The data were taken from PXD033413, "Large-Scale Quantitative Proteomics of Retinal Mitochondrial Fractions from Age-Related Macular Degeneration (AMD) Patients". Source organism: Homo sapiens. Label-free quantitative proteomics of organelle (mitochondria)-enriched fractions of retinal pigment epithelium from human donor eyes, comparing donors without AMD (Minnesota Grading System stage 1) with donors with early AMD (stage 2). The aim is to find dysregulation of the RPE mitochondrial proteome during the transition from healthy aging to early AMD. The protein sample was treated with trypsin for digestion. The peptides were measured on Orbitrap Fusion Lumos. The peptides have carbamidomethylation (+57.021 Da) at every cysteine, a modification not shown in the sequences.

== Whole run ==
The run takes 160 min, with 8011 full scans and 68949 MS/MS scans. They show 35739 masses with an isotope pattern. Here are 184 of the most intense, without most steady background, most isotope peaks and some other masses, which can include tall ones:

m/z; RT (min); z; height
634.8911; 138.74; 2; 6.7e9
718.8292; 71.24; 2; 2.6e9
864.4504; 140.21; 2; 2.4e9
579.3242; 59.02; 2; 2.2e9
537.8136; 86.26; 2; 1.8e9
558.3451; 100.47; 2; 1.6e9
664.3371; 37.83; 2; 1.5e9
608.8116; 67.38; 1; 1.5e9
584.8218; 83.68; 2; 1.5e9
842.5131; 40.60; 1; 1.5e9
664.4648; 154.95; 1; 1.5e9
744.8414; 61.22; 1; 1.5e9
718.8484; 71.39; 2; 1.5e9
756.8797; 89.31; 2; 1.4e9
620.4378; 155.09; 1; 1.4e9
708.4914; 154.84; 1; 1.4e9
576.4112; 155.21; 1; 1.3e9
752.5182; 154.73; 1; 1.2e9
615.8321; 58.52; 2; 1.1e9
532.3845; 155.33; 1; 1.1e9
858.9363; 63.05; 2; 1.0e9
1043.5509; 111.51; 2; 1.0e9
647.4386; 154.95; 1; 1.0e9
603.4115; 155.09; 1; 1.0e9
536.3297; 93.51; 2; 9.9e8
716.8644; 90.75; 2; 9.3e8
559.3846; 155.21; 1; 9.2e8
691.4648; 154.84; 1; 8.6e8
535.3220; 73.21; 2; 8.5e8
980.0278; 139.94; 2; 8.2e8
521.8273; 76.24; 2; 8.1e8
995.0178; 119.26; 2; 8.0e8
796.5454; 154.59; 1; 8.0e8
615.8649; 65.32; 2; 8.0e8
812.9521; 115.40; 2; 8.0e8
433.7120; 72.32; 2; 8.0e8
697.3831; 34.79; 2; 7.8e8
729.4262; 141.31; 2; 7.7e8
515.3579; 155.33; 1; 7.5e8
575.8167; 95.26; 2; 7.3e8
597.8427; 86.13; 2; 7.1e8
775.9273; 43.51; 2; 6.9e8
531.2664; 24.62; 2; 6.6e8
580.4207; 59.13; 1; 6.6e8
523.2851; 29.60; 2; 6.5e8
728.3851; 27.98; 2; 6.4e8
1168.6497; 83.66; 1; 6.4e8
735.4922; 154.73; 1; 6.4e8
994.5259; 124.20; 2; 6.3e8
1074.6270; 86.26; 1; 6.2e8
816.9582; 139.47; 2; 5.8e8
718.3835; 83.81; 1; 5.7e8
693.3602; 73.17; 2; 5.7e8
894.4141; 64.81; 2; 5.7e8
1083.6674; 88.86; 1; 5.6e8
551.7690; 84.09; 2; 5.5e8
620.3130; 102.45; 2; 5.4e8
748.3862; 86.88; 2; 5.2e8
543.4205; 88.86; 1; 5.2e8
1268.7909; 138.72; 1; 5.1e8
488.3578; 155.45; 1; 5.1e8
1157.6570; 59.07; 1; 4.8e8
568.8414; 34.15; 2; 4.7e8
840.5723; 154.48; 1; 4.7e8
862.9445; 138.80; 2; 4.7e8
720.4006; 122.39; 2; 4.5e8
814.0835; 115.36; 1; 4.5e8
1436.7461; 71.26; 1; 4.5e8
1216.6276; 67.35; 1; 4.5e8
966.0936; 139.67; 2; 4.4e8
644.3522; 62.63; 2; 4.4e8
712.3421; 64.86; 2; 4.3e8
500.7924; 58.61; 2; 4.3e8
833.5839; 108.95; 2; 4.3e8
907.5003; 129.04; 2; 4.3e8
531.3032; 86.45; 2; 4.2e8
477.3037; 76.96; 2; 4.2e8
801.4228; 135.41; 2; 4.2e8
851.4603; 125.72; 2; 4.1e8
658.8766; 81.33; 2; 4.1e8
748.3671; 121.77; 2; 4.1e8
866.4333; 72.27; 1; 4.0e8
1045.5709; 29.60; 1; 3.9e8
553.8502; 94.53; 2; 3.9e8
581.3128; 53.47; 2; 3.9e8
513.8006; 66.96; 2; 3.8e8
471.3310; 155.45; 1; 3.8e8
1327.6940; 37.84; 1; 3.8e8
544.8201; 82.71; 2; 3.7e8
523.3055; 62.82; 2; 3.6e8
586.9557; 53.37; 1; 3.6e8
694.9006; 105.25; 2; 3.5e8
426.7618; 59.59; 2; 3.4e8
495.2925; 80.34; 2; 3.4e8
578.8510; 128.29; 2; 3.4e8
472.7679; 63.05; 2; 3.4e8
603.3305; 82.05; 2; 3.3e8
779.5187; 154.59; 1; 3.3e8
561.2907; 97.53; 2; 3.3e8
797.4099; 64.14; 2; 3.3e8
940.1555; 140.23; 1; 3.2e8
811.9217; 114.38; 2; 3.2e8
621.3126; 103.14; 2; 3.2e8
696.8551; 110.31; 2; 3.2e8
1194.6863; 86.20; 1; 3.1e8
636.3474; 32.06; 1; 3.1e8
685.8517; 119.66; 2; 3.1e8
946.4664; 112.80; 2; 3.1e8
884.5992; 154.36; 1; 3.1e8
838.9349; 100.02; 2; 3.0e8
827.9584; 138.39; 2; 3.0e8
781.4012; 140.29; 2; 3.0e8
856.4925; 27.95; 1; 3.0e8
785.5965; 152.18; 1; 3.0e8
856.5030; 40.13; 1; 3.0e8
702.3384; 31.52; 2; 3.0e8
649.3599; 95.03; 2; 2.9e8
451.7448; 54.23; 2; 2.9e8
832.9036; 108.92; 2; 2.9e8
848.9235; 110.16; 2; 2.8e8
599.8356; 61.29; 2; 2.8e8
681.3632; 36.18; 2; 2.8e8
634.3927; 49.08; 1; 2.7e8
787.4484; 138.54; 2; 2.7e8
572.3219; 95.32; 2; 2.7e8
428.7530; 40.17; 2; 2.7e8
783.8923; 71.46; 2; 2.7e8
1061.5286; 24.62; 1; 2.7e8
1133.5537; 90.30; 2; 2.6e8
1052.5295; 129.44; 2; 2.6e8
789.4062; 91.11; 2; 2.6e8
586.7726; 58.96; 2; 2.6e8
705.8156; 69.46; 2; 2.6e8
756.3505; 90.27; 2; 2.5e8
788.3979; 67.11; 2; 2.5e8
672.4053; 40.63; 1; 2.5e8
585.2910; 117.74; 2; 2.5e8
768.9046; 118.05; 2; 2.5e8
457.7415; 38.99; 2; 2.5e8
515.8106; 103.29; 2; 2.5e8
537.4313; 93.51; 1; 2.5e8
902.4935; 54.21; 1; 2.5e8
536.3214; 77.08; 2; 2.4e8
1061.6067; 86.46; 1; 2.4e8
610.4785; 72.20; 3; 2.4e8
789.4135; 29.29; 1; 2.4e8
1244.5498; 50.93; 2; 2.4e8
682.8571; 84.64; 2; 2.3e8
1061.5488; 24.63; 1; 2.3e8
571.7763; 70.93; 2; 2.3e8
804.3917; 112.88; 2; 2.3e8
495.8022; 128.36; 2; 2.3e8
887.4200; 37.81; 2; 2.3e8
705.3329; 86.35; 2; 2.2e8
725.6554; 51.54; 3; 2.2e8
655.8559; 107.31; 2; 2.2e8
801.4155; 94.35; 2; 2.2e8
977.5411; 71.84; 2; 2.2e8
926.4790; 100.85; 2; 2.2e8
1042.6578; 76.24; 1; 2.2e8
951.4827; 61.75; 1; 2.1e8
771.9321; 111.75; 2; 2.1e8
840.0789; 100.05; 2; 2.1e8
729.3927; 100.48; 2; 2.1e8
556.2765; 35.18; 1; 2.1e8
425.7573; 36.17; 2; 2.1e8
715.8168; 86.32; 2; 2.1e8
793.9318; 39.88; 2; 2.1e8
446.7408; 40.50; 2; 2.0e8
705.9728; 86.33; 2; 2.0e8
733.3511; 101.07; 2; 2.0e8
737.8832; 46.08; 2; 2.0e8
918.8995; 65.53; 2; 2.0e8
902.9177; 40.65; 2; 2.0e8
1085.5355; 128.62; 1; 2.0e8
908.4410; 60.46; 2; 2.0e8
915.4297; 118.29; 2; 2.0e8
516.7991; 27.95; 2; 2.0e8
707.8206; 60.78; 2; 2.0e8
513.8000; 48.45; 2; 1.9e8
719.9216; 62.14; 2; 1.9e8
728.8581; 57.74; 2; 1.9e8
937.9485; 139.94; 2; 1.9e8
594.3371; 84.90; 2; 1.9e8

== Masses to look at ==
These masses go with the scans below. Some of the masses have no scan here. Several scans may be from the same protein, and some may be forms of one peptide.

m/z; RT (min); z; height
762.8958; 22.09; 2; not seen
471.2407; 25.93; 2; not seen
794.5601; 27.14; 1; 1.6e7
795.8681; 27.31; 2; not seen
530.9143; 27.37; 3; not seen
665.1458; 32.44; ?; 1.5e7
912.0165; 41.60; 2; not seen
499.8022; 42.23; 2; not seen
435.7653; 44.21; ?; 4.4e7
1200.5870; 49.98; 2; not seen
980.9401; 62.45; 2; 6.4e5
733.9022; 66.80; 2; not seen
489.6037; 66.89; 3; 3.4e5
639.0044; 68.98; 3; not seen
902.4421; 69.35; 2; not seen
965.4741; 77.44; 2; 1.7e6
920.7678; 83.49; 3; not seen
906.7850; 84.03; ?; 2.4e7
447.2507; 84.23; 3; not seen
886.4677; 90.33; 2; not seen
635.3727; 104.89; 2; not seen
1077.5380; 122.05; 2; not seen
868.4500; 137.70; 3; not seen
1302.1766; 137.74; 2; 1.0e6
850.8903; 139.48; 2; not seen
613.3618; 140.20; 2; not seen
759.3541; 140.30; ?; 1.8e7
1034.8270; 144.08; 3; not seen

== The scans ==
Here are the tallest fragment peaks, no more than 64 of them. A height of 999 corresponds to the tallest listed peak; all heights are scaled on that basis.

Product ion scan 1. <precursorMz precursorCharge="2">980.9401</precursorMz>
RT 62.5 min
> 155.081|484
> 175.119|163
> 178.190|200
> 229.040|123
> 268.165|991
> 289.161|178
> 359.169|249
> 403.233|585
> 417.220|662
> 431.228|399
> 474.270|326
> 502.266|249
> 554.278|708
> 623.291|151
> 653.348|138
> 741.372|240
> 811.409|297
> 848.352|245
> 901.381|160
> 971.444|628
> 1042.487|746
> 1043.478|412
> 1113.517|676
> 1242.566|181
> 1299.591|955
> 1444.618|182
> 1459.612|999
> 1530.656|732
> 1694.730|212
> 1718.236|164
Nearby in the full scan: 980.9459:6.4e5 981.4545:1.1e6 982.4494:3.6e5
Peptide: PGLYACGEAACASVHGANR (99%)
Annotated peaks: 155.081 (b2), 175.119 (y1), 268.165 (b3), 289.161 (y2), 403.233 (a4), 417.220 (y4), 431.228 (b4), 474.270 (a5), 502.266 (b5), 554.278 (y5), 653.348 (y6), 811.409 (y8), 848.352 (b8), 901.381 (b9-H2O), 971.444 (y9), 1042.487 (y10), 1113.517 (y11), 1242.566 (y12), 1299.591 (y13), 1459.612 (y14), 1530.656 (y15)

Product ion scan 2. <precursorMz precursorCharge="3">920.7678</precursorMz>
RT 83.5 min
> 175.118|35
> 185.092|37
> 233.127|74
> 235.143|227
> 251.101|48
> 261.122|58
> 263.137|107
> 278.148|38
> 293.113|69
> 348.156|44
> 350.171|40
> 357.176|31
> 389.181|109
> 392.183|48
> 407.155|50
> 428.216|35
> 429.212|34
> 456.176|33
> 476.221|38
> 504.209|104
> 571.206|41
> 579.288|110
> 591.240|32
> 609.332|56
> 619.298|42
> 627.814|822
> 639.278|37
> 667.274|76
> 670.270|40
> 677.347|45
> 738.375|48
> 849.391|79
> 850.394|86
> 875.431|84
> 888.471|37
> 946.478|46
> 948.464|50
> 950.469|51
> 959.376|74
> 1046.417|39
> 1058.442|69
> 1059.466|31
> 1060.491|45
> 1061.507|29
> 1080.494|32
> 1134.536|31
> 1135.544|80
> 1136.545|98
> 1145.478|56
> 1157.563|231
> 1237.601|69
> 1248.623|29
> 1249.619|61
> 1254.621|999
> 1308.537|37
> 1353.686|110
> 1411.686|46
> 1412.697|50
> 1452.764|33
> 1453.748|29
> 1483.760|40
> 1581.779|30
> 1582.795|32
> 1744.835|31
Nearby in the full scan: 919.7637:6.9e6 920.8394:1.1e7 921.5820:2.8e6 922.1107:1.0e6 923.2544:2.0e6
Peptide: VYSPYQDYYEVVPPNAHEATYVR (99%)
Annotated peaks: 175.118 (y1), 185.092 (internal SP), 233.127 (internal PY-CO), 235.143 (a2), 251.101 (internal YS), 261.122 (internal PY), 263.137 (b2), 293.113 (internal YE), 348.156 (internal YSP), 350.171 (b3), 389.181 (internal PYQ), 392.183 (internal YEV), 407.155 (internal YQD), 429.212 (b4-H2O), 456.176 (internal YYE), 504.209 (internal PYQD), 571.206 (internal DYYE), 579.288 (y10(2+)), 609.332 (y5), 619.298 (y11-NH3(2+)), 627.814 (y11(2+)), 667.274 (internal PYQDY), 677.347 (y12(2+)), 738.375 (y6), 875.431 (y7), 946.478 (y8), 1157.563 (y10), 1237.601 (y11-NH3), 1254.621 (y11), 1308.537 (b10), 1353.686 (y12), 1452.764 (y13), 1581.779 (y14), 1582.795 (y14 13C), 1744.835 (y15)
Further peaks fit a co-eluting peptide: TPSAAYLWVGTGASEAEK, charge 2, m/z 919.45; its peaks: 357.176 (b4), 428.216 (b5), 849.391 (y9), 948.464 (y10), 1134.536 (y11)

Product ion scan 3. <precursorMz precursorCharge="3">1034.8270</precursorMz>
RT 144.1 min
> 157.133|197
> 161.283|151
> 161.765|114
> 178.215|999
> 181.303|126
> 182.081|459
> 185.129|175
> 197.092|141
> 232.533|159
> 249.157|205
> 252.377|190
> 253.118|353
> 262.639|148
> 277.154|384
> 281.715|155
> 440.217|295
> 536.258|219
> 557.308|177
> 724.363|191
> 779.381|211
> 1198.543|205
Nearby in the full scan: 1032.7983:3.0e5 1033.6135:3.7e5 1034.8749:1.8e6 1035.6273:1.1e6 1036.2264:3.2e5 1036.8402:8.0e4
Peptide: LYYLNGIECAASAMEMSAIAAHNAALLAY (60%)
Annotated peaks: 182.081 (y1), 249.157 (a2), 253.118 (y2), 277.154 (b2), 440.217 (b3), 724.363 (b6)

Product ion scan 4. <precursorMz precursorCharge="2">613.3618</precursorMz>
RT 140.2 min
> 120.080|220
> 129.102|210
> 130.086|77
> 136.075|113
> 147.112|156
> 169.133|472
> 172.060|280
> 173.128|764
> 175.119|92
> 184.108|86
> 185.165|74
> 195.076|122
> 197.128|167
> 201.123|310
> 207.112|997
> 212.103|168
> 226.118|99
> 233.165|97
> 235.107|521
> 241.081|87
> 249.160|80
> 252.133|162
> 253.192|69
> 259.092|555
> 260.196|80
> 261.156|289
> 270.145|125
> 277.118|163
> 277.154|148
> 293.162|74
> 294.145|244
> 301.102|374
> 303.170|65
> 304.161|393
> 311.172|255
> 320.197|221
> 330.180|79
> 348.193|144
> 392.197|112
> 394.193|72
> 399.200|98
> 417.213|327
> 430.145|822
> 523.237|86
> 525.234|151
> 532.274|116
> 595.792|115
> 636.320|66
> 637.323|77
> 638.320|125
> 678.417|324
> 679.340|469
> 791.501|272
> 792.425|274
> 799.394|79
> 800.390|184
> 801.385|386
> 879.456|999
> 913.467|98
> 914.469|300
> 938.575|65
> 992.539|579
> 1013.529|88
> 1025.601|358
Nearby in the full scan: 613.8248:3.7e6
Peptide: SLSFLGTFILK (99%)
Annotated peaks: 120.080 (F immonium), 129.102 (y1-H2O), 130.086 (y1-NH3), 147.112 (y1), 173.128 (a2), 201.123 (b2), 260.196 (y2), 270.145 (b3-H2O), 330.180 (internal LSF-H2O), 348.193 (internal LSF), 417.213 (b4-H2O), 678.417 (y6), 791.501 (y7), 938.575 (y8), 1025.601 (y9)

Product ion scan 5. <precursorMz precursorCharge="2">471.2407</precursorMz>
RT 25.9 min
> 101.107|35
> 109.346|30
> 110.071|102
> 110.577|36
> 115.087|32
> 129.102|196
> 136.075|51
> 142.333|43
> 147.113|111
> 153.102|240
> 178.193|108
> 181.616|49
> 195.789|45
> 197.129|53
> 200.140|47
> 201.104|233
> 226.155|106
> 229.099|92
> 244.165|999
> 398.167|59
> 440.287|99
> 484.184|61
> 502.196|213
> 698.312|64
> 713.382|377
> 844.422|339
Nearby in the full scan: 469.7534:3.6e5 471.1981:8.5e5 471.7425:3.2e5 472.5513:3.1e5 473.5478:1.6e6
Peptide: PMGSEPVPK (99%)
Annotated peaks: 101.107 (K immonium), 129.102 (y1-H2O), 147.113 (y1), 197.129 (internal PV), 201.104 (a2), 226.155 (y2-H2O), 229.099 (b2), 244.165 (y2), 440.287 (y4), 484.184 (b5-H2O), 502.196 (b5), 698.312 (b7), 713.382 (y7), 844.422 (y8)

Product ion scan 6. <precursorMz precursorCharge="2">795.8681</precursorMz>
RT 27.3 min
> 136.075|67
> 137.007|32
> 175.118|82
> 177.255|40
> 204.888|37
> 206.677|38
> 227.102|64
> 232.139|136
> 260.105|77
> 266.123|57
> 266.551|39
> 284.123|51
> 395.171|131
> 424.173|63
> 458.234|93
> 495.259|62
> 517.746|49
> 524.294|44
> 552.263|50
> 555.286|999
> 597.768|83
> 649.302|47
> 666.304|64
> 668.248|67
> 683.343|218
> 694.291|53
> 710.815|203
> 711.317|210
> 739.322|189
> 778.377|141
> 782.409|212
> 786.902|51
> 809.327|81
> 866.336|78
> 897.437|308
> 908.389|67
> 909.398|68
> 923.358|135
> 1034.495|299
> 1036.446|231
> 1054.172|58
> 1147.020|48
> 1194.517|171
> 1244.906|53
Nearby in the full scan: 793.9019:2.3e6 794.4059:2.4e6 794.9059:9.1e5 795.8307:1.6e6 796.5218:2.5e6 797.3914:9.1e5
Peptide: IGPECHDVQPPEGR (99%)
Annotated peaks: 175.118 (y1), 227.102 (internal PE), 232.139 (y2), 284.123 (internal GPE), 458.234 (y4), 517.746 (y9(2+)), 555.286 (y5), 597.768 (y10(2+)), 683.343 (y6), 694.291 (b6), 710.815 (y12(2+)), 711.317 (y12(2+) 13C), 739.322 (y13(2+)), 782.409 (y7), 809.327 (b7), 897.437 (y8), 908.389 (b8), 909.398 (b8 13C), 1034.495 (y9), 1036.446 (b9), 1194.517 (y10)

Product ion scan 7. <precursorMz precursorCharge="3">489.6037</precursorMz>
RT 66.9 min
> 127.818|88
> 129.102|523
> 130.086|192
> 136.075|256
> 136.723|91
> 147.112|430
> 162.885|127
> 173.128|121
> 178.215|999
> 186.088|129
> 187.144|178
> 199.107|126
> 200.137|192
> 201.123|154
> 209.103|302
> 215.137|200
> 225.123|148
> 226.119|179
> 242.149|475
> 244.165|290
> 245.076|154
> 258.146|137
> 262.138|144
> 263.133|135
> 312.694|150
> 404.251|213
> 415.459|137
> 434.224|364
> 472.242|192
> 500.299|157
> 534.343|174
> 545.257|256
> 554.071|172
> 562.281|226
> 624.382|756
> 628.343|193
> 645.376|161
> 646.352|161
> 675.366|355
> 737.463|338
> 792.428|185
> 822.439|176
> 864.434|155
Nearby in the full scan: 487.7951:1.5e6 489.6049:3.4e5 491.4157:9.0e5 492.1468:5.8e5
Peptide: KLFQQFLQSAEK (90%)
Annotated peaks: 129.102 (y1-H2O), 130.086 (y1-NH3), 147.112 (y1), 209.103 (y4-NH3(2+)), 258.146 (y2-H2O), 434.224 (y4), 545.257 (y5-NH3), 562.281 (y5), 628.343 (b5-NH3), 645.376 (b5), 675.366 (y6), 792.428 (b6), 822.439 (y7)

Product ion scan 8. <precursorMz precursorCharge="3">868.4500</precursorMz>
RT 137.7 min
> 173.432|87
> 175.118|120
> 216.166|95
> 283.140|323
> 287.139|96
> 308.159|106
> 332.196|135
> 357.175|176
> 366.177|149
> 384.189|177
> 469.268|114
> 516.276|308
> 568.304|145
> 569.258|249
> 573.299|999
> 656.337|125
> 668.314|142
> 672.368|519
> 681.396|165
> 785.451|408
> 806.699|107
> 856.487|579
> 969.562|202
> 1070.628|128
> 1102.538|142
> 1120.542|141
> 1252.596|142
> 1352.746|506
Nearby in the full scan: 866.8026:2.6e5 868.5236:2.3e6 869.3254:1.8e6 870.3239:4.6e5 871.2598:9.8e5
Peptide: ETLQDVSFTVMPGQTLALVGPSGAGK (90%)
Annotated peaks: 283.140 (internal PGQ), 332.196 (y4), 357.175 (internal LQD), 384.189 (internal PGQT), 516.276 (y6), 568.304 (internal PGQTLA), 569.258 (b5-H2O), 573.299 (y7), 668.314 (b6-H2O), 672.368 (y8), 785.451 (y9), 856.487 (y10), 969.562 (y11), 1070.628 (y12), 1102.538 (b10-H2O), 1120.542 (b10), 1352.746 (y15)

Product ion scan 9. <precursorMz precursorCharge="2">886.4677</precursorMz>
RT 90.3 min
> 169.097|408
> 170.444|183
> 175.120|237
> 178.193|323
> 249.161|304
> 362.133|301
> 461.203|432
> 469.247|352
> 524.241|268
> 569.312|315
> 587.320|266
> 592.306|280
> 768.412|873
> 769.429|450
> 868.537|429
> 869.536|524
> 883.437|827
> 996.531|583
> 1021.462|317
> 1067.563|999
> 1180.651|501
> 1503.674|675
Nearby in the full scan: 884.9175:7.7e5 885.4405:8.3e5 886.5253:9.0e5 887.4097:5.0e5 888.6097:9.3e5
Peptide: LYDSLLALDGHIQSAR (90%)
Annotated peaks: 175.120 (y1), 249.161 (a2), 461.203 (b4-H2O), 592.306 (b5), 768.412 (y7), 883.437 (y8), 996.531 (y9), 1067.563 (y10), 1180.651 (y11)

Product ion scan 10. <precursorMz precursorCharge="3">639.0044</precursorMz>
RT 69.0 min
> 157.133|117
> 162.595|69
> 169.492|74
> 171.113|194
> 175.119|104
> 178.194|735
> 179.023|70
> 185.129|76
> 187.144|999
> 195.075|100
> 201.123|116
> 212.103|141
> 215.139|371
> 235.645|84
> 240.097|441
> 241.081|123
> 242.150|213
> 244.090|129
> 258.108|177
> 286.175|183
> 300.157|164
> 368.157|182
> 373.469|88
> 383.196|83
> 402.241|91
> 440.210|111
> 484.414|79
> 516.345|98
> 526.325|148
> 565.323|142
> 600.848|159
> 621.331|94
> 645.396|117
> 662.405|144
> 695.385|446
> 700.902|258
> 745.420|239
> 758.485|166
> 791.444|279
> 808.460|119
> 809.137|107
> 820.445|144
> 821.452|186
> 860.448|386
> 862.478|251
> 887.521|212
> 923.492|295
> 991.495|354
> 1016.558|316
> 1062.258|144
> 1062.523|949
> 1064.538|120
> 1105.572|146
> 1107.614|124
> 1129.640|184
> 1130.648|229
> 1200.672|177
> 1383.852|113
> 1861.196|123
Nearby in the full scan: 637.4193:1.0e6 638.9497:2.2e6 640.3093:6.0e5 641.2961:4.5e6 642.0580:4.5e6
Peptide: EQQESLALEELELQKK (99%)
Annotated peaks: 240.097 (b2-H2O), 241.081 (b2-NH3), 258.108 (b2), 368.157 (b3-H2O), 516.345 (y4), 565.323 (y9(2+)), 600.848 (y10(2+)), 645.396 (y5), 700.902 (y12(2+)), 758.485 (y6), 820.445 (y14-H2O(2+)), 887.521 (y7), 1016.558 (y8), 1129.640 (y9), 1130.648 (y9 13C), 1200.672 (y10)

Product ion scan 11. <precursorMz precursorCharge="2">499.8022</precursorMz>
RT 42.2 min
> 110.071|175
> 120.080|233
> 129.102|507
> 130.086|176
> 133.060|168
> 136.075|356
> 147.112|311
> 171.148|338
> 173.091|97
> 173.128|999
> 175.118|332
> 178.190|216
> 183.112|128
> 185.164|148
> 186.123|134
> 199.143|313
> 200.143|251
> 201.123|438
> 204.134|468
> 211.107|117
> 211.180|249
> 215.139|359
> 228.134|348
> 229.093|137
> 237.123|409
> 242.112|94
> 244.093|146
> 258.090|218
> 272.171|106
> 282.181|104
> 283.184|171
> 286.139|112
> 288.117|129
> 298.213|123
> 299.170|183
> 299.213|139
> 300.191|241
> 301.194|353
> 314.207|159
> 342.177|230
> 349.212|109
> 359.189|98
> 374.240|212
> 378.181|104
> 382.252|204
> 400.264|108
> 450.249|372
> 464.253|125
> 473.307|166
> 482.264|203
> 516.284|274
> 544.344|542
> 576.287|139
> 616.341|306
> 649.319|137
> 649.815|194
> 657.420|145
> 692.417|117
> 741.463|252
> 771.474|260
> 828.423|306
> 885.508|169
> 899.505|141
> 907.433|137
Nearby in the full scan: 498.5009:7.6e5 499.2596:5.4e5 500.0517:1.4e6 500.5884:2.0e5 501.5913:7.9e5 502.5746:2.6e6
Peptide: INNIAVAVGK (99%)
Annotated peaks: 129.102 (y1-H2O), 130.086 (y1-NH3), 147.112 (y1), 186.123 (y2-H2O), 204.134 (y2), 211.107 (b2-NH3), 228.134 (b2), 299.170 (internal NIA), 342.177 (b3), 374.240 (y4), 473.307 (y5), 544.344 (y6), 771.474 (y8), 885.508 (y9)

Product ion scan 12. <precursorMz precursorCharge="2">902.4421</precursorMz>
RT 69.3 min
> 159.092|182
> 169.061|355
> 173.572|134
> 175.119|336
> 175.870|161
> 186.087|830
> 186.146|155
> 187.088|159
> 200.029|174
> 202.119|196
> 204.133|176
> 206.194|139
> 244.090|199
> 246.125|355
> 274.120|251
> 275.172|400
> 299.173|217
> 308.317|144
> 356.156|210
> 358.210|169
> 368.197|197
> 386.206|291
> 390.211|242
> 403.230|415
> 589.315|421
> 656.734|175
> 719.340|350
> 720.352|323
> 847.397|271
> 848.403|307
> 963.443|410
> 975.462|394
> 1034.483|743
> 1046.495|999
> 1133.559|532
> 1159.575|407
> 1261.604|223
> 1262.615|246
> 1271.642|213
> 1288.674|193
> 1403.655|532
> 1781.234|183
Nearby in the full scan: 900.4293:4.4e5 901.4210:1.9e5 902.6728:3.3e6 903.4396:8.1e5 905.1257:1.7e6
Peptide: GQLSRQ(+0.98)VADQMWQAGK (85%)
Annotated peaks: 159.092 (W immonium), 169.061 (b2-NH3), 186.087 (b2), 204.133 (y2), 275.172 (y3), 299.173 (b3), 358.210 (a4), 368.197 (b4-H2O), 386.206 (b4), 403.230 (y4), 589.315 (y5), 720.352 (y6), 848.403 (y7), 963.443 (y8), 1034.483 (y9), 1133.559 (y10)

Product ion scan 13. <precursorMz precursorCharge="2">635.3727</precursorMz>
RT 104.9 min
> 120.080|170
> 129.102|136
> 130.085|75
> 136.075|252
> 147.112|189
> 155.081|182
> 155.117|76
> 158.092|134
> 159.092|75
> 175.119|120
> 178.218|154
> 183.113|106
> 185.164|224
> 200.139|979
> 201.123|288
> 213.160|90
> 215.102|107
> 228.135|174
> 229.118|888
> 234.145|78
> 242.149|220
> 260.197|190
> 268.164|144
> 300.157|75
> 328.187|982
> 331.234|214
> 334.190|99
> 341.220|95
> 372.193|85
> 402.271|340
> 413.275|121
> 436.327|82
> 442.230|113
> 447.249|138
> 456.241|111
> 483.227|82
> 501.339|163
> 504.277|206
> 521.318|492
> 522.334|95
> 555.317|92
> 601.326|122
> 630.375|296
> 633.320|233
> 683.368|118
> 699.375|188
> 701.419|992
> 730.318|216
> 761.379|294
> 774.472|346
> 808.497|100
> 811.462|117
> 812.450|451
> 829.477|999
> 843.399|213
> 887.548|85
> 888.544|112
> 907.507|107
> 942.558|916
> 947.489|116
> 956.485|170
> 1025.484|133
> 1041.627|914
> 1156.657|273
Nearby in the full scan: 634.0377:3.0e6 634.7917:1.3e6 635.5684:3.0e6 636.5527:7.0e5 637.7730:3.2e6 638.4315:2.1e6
Peptide: IDVLQAEVAALK (99%)
Annotated peaks: 129.102 (y1-H2O), 130.085 (y1-NH3), 147.112 (y1), 185.164 (internal VL-CO), 201.123 (a2), 213.160 (internal VL), 215.102 (internal DV), 229.118 (b2), 242.149 (internal LQ), 260.197 (y2), 300.157 (internal AEV), 328.187 (b3), 331.234 (y3), 341.220 (internal VLQ), 402.271 (y4), 442.230 (internal LQAE), 501.339 (y5), 521.318 (y10(2+)), 701.419 (y7), 811.462 (y8-H2O), 812.450 (y8-NH3), 829.477 (y8), 942.558 (y9), 1041.627 (y10), 1156.657 (y11)

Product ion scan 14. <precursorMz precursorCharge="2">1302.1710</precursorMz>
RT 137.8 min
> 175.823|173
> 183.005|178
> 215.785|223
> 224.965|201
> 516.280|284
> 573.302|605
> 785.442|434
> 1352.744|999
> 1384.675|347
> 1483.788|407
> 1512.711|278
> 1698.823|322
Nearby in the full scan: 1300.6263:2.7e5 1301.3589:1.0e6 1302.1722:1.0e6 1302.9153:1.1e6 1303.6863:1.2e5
The same neutral mass as scan 8, at another charge and at about the same time. Shared peaks include scan 8's y6, y7, y9 and y15.
Peptide: ETLQDVSFTVMPGQTLALVGPSGAGK (60%)
Annotated peaks: 516.280 (y6), 573.302 (y7), 785.442 (y9), 1352.744 (y15), 1483.788 (y16)

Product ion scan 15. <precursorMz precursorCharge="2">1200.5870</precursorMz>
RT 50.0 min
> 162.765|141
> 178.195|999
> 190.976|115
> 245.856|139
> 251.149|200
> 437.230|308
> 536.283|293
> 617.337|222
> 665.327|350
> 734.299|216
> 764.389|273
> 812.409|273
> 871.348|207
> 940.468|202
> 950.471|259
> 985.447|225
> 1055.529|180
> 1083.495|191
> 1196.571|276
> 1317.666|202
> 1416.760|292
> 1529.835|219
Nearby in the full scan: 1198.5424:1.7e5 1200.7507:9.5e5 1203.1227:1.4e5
Peptide: TTACYHHLVLTVGGSADSQNLR (90%)
Annotated peaks: 617.337 (y5), 734.299 (b6), 871.348 (b7), 1055.529 (y19-NH3(2+)), 1083.495 (b9), 1196.571 (b10), 1317.666 (y13), 1416.760 (y14), 1529.835 (y15)

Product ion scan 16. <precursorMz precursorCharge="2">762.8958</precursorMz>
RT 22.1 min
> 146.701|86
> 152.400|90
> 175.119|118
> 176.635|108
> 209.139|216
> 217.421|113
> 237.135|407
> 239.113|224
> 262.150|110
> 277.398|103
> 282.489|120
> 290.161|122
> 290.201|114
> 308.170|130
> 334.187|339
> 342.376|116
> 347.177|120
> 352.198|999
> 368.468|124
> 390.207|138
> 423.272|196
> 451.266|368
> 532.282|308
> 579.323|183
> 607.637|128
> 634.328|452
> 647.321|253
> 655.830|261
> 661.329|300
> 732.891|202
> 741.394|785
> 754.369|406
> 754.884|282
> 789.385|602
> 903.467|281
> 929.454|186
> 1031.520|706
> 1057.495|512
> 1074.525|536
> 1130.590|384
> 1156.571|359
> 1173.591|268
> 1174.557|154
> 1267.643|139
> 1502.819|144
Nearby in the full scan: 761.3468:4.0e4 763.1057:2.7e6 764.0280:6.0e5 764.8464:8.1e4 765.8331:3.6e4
Peptide: LTHVQR(+0.98)QEAAQSR (90%)
Annotated peaks: 175.119 (y1), 209.139 (internal HV-CO), 237.135 (internal HV), 239.113 (internal TH), 262.150 (y2), 334.187 (b3-H2O), 352.198 (b3), 390.207 (y3), 423.272 (a4), 451.266 (b4), 532.282 (y5), 579.323 (b5), 647.321 (y11-NH3(2+)), 655.830 (y11(2+)), 661.329 (y6), 789.385 (y7), 1057.495 (y9-NH3), 1074.525 (y9), 1156.571 (y10-NH3), 1173.591 (y10)

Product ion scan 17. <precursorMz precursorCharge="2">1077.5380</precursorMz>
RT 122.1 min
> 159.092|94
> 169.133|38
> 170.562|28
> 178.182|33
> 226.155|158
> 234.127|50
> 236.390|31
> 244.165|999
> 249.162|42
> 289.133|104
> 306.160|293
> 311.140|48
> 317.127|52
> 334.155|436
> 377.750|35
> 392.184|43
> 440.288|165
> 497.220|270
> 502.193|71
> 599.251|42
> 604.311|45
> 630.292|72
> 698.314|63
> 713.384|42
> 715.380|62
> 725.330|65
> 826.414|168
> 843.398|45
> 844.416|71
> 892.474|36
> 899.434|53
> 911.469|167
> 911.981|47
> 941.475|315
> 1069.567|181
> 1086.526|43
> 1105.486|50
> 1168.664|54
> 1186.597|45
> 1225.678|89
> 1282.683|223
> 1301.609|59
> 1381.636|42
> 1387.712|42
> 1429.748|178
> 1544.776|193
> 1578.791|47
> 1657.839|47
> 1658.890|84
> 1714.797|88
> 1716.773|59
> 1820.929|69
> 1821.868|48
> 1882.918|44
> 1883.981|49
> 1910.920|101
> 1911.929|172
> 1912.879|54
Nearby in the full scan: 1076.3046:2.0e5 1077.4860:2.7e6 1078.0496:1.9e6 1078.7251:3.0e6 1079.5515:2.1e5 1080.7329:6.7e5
Relative to scan 5, the neutral mass is about 1212.59 Da heavier. Recurring here: scan 5's y2, y4, y7 and y8. Moved by the same mass: scan 5's b5 to 1714.797 (b15 here), b7 to 1910.920 (b17 here).
Peptide: WFYIDFGGVKPMGSEPVPK (99%)
Annotated peaks: 159.092 (W immonium), 226.155 (y2-H2O), 244.165 (y2), 306.160 (a2), 311.140 (internal FY), 334.155 (b2), 392.184 (internal YID), 440.288 (y4), 497.220 (b3), 599.251 (internal PMGSEP), 713.384 (y7), 715.380 (y14(2+)), 725.330 (b5), 826.414 (y8-H2O), 844.416 (y8), 941.475 (y9), 1069.567 (y10), 1282.683 (y13), 1429.748 (y14), 1544.776 (y15), 1714.797 (b15), 1820.929 (y17), 1882.918 (a17), 1910.920 (b17), 1911.929 (b17 13C)

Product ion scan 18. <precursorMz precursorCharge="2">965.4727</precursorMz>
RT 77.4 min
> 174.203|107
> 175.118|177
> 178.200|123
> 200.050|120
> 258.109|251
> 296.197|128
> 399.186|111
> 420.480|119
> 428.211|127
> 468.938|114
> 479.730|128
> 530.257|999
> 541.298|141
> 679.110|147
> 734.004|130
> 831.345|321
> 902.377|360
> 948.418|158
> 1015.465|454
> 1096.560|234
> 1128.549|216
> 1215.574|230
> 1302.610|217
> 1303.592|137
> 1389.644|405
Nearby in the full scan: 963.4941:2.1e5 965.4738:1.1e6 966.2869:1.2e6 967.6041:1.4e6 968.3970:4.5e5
Peptide: AVQELSSSILAGEDPEER (99%)
Annotated peaks: 175.118 (y1), 258.109 (internal QE), 428.211 (b4), 530.257 (y4), 541.298 (b5), 831.345 (y7), 902.377 (y8), 1015.465 (y9), 1128.549 (y10), 1215.574 (y11), 1302.610 (y12), 1389.644 (y13)

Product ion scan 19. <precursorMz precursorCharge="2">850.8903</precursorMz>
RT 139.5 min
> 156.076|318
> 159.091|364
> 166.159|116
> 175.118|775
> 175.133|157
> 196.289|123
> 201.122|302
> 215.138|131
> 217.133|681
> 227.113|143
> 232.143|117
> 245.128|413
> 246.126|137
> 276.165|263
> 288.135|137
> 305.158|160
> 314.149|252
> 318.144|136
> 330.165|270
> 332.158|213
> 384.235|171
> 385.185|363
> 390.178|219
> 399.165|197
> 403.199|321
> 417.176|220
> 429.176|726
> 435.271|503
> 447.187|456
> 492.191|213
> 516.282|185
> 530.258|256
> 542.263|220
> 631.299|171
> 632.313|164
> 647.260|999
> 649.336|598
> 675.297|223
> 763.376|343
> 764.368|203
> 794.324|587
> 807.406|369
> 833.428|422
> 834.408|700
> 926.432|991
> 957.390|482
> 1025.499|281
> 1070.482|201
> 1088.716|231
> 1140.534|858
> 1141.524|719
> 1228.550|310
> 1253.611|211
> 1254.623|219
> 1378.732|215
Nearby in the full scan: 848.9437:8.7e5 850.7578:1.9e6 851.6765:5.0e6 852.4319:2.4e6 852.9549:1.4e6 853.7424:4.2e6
Peptide: DIPFSAIYFPCYAH (99%)
Annotated peaks: 156.076 (y1), 201.122 (a2), 227.113 (y2), 314.149 (internal PFS-H2O), 332.158 (internal PFS), 390.178 (y3), 403.199 (internal PFSA), 492.191 (internal PCYA), 516.282 (internal PFSAI), 542.263 (b5-H2O), 631.299 (b6), 647.260 (y5), 794.324 (y6), 957.390 (y7), 1070.482 (y8), 1141.524 (y9), 1228.550 (y10)

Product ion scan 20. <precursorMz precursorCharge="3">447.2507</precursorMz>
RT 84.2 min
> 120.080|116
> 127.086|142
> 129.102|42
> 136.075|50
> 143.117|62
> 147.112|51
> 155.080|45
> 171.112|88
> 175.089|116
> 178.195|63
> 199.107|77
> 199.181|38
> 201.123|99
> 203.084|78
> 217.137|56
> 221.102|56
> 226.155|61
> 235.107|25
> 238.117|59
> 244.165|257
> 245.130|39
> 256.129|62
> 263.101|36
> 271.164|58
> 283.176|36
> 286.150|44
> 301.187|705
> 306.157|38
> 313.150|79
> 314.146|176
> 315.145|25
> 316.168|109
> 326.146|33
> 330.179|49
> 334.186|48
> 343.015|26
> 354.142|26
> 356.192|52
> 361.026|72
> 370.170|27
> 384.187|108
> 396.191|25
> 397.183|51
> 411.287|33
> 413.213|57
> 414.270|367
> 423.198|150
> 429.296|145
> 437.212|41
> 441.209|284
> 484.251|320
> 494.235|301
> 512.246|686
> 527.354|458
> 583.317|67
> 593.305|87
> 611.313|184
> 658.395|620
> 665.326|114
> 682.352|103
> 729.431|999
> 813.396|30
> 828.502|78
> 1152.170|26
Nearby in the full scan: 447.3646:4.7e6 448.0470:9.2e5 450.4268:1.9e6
Peptide: PTGGAGAVAMLIGPK (99%)
Annotated peaks: 127.086 (internal GP-CO), 129.102 (y1-H2O), 147.112 (y1), 155.080 (internal GP), 171.112 (a2), 175.089 (internal AM-CO), 199.107 (b2), 203.084 (internal AM), 217.137 (internal ML-CO), 226.155 (y2-H2O), 238.117 (b3-H2O), 244.165 (y2), 245.130 (internal ML), 256.129 (b3), 283.176 (y3-H2O), 301.187 (y3), 313.150 (b4), 316.168 (internal AML), 356.192 (a5), 384.187 (b5), 413.213 (a6), 414.270 (y4), 423.198 (b6-H2O), 441.209 (b6), 484.251 (a7), 494.235 (b7-H2O), 512.246 (b7), 527.354 (y5), 583.317 (a8), 593.305 (b8-H2O), 611.313 (b8), 658.395 (y6), 682.352 (b9), 729.431 (y7), 813.396 (b10), 828.502 (y8)

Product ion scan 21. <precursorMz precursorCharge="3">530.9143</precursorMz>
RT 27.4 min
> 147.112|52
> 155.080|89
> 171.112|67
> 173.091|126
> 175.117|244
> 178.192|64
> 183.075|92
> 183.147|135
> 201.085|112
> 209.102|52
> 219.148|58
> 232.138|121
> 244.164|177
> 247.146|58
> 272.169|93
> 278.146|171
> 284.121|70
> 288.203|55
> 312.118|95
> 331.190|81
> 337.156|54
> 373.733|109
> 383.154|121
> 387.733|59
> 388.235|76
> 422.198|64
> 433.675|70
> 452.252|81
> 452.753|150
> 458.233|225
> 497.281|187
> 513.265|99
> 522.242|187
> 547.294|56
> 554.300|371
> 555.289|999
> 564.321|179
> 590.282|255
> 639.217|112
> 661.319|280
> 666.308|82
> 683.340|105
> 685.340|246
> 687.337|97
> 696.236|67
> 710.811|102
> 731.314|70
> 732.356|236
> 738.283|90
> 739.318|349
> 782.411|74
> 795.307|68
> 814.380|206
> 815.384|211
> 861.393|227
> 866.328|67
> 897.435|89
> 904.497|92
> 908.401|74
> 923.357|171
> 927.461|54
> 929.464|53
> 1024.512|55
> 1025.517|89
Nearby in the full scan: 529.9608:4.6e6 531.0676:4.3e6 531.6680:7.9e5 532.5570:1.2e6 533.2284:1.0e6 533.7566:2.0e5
The same neutral mass as scan 6, at another charge and at about the same time. Recurring here: that scan's y2, y4, y5, y6, y7, y8, y12(2+) and y13(2+).
Peptide: IGPECHDVQPPEGR (99%)
Annotated peaks: 171.112 (b2), 175.117 (y1), 232.138 (y2), 278.146 (y5(2+)), 284.121 (internal GPE), 458.233 (y4), 555.289 (y5), 639.217 (internal PECHD), 666.308 (y6-NH3), 683.340 (y6), 710.811 (y12(2+)), 738.283 (internal PECHDV), 739.318 (y13(2+)), 782.411 (y7), 897.435 (y8)
Further peaks fit a co-eluting peptide: KVQHAPLEMGPQPR, charge 3, m/z 529.95; its peaks: 272.169 (y2), 497.281 (y4), 554.300 (y5), 564.321 (b5), 685.340 (y6), 814.380 (y7), 927.461 (y8), 1024.512 (y9)

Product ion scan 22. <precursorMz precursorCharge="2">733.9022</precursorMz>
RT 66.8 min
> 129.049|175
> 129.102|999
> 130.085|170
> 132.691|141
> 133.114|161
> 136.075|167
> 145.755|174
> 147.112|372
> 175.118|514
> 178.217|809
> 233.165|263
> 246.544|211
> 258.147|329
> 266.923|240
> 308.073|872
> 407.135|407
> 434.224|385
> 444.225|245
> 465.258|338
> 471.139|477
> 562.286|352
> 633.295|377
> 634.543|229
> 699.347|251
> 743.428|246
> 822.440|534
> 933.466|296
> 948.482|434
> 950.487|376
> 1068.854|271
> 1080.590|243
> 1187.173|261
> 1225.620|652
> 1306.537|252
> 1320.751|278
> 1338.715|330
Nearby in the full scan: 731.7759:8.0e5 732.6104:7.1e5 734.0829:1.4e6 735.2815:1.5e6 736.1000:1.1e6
The same neutral mass as scan 7, in a different charge state and at about the same time. Recurring here: scan 7's y1, y4, y5 and y7.
Peptide: KLFQQFLQSAEK (99%)
Annotated peaks: 129.102 (y1-H2O), 130.085 (y1-NH3), 147.112 (y1), 258.147 (y2-H2O), 434.224 (y4), 562.286 (y5), 822.440 (y7), 933.466 (y8-NH3), 950.487 (y8), 1225.620 (y10), 1338.715 (y11)

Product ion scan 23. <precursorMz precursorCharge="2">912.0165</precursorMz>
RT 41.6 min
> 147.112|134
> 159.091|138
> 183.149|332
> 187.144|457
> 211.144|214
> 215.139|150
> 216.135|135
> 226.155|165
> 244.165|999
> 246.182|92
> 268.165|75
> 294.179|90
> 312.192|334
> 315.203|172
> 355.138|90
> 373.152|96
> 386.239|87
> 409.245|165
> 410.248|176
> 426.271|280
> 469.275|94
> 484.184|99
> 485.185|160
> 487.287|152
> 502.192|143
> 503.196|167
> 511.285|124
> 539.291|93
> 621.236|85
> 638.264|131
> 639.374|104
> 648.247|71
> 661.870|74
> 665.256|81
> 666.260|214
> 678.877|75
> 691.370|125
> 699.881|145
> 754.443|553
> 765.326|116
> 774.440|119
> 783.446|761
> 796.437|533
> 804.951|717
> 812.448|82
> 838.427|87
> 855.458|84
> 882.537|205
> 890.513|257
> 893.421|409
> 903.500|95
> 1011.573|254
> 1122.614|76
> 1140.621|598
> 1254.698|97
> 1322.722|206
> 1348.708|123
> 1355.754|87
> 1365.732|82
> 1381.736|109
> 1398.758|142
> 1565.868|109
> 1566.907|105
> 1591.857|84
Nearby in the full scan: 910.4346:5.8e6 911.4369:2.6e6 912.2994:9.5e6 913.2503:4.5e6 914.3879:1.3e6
Peptide: TIPITR(+0.98)EEKPAVTAAPK (90%)
Annotated peaks: 147.112 (y1), 183.149 (internal IP-CO), 187.144 (a2), 211.144 (internal IP), 215.139 (b2), 226.155 (y2-H2O), 244.165 (y2), 268.165 (internal PAV), 294.179 (b3-H2O), 312.192 (b3), 315.203 (y3), 386.239 (y4), 469.275 (y5-H2O), 487.287 (y5), 511.285 (internal PAVTAA), 691.370 (y13-NH3(2+)), 699.881 (y13(2+)), 754.443 (y8), 796.437 (y15-NH3(2+)), 804.951 (y15(2+)), 812.448 (b7), 882.537 (y9), 903.500 (precursor-NH3(2+)), 1011.573 (y10), 1122.614 (y11-H2O), 1140.621 (y11), 1381.736 (y13-NH3), 1398.758 (y13), 1591.857 (y15-NH3)

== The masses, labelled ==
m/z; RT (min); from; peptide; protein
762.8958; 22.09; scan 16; LTHVQR(+0.98)QEAAQSR; CCDC47
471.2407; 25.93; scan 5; PMGSEPVPK; SLC25A13
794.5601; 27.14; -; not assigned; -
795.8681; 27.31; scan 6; IGPECHDVQPPEGR; PLEKHB1
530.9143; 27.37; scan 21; IGPECHDVQPPEGR; PLEKHB1
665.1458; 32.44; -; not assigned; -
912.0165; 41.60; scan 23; TIPITR(+0.98)EEKPAVTAAPK; CRYAB
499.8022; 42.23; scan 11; INNIAVAVGK; GPR180
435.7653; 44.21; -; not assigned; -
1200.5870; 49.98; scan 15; TTACYHHLVLTVGGSADSQNLR; RGS9BP
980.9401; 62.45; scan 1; PGLYACGEAACASVHGANR; SDHA
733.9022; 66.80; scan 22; KLFQQFLQSAEK; GRK1
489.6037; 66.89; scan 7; KLFQQFLQSAEK; GRK1
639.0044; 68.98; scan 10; EQQESLALEELELQKK; GOLGA4
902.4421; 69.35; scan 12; GQLSRQ(+0.98)VADQMWQAGK; YIPF3
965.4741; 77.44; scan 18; AVQELSSSILAGEDPEER; PSEN1
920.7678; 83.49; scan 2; VYSPYQDYYEVVPPNAHEATYVR; PLEKHB1
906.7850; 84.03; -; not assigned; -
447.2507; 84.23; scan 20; PTGGAGAVAMLIGPK; HMGCS2
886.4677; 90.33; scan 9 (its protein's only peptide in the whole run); LYDSLLALDGHIQSAR; CLDN19 (rests on one peptide)
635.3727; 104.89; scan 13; IDVLQAEVAALK; RAB3IP
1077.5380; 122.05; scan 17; WFYIDFGGVKPMGSEPVPK; SLC25A13
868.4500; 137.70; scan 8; ETLQDVSFTVMPGQTLALVGPSGAGK; ABCB6
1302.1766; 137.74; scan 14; ETLQDVSFTVMPGQTLALVGPSGAGK (uncertain); ABCB6, if the peptide is right
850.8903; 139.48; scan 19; DIPFSAIYFPCYAH; SLC25A13
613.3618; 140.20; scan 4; SLSFLGTFILK; DPAGT1
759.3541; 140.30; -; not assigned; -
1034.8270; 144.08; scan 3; LYYLNGIECAASAMEMSAIAAHNAALLAY (uncertain); PCYOX1, if the peptide is right

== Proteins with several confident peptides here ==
- Scans 2, 6 and 21: 2 peptides of Pleckstrin homology domain-containing family B member 1 (PLEKHB1, Q9UF11). These scans cover residues 77-90 and 168-190 of its 243 residues.
- Scans 5, 17 and 19: 3 peptides of Electrogenic aspartate/glutamate antiporter SLC25A13, mitochondrial (SLC25A13, Q9UJS0). These scans cover residues 493-506 and 606-624 of its 675 residues.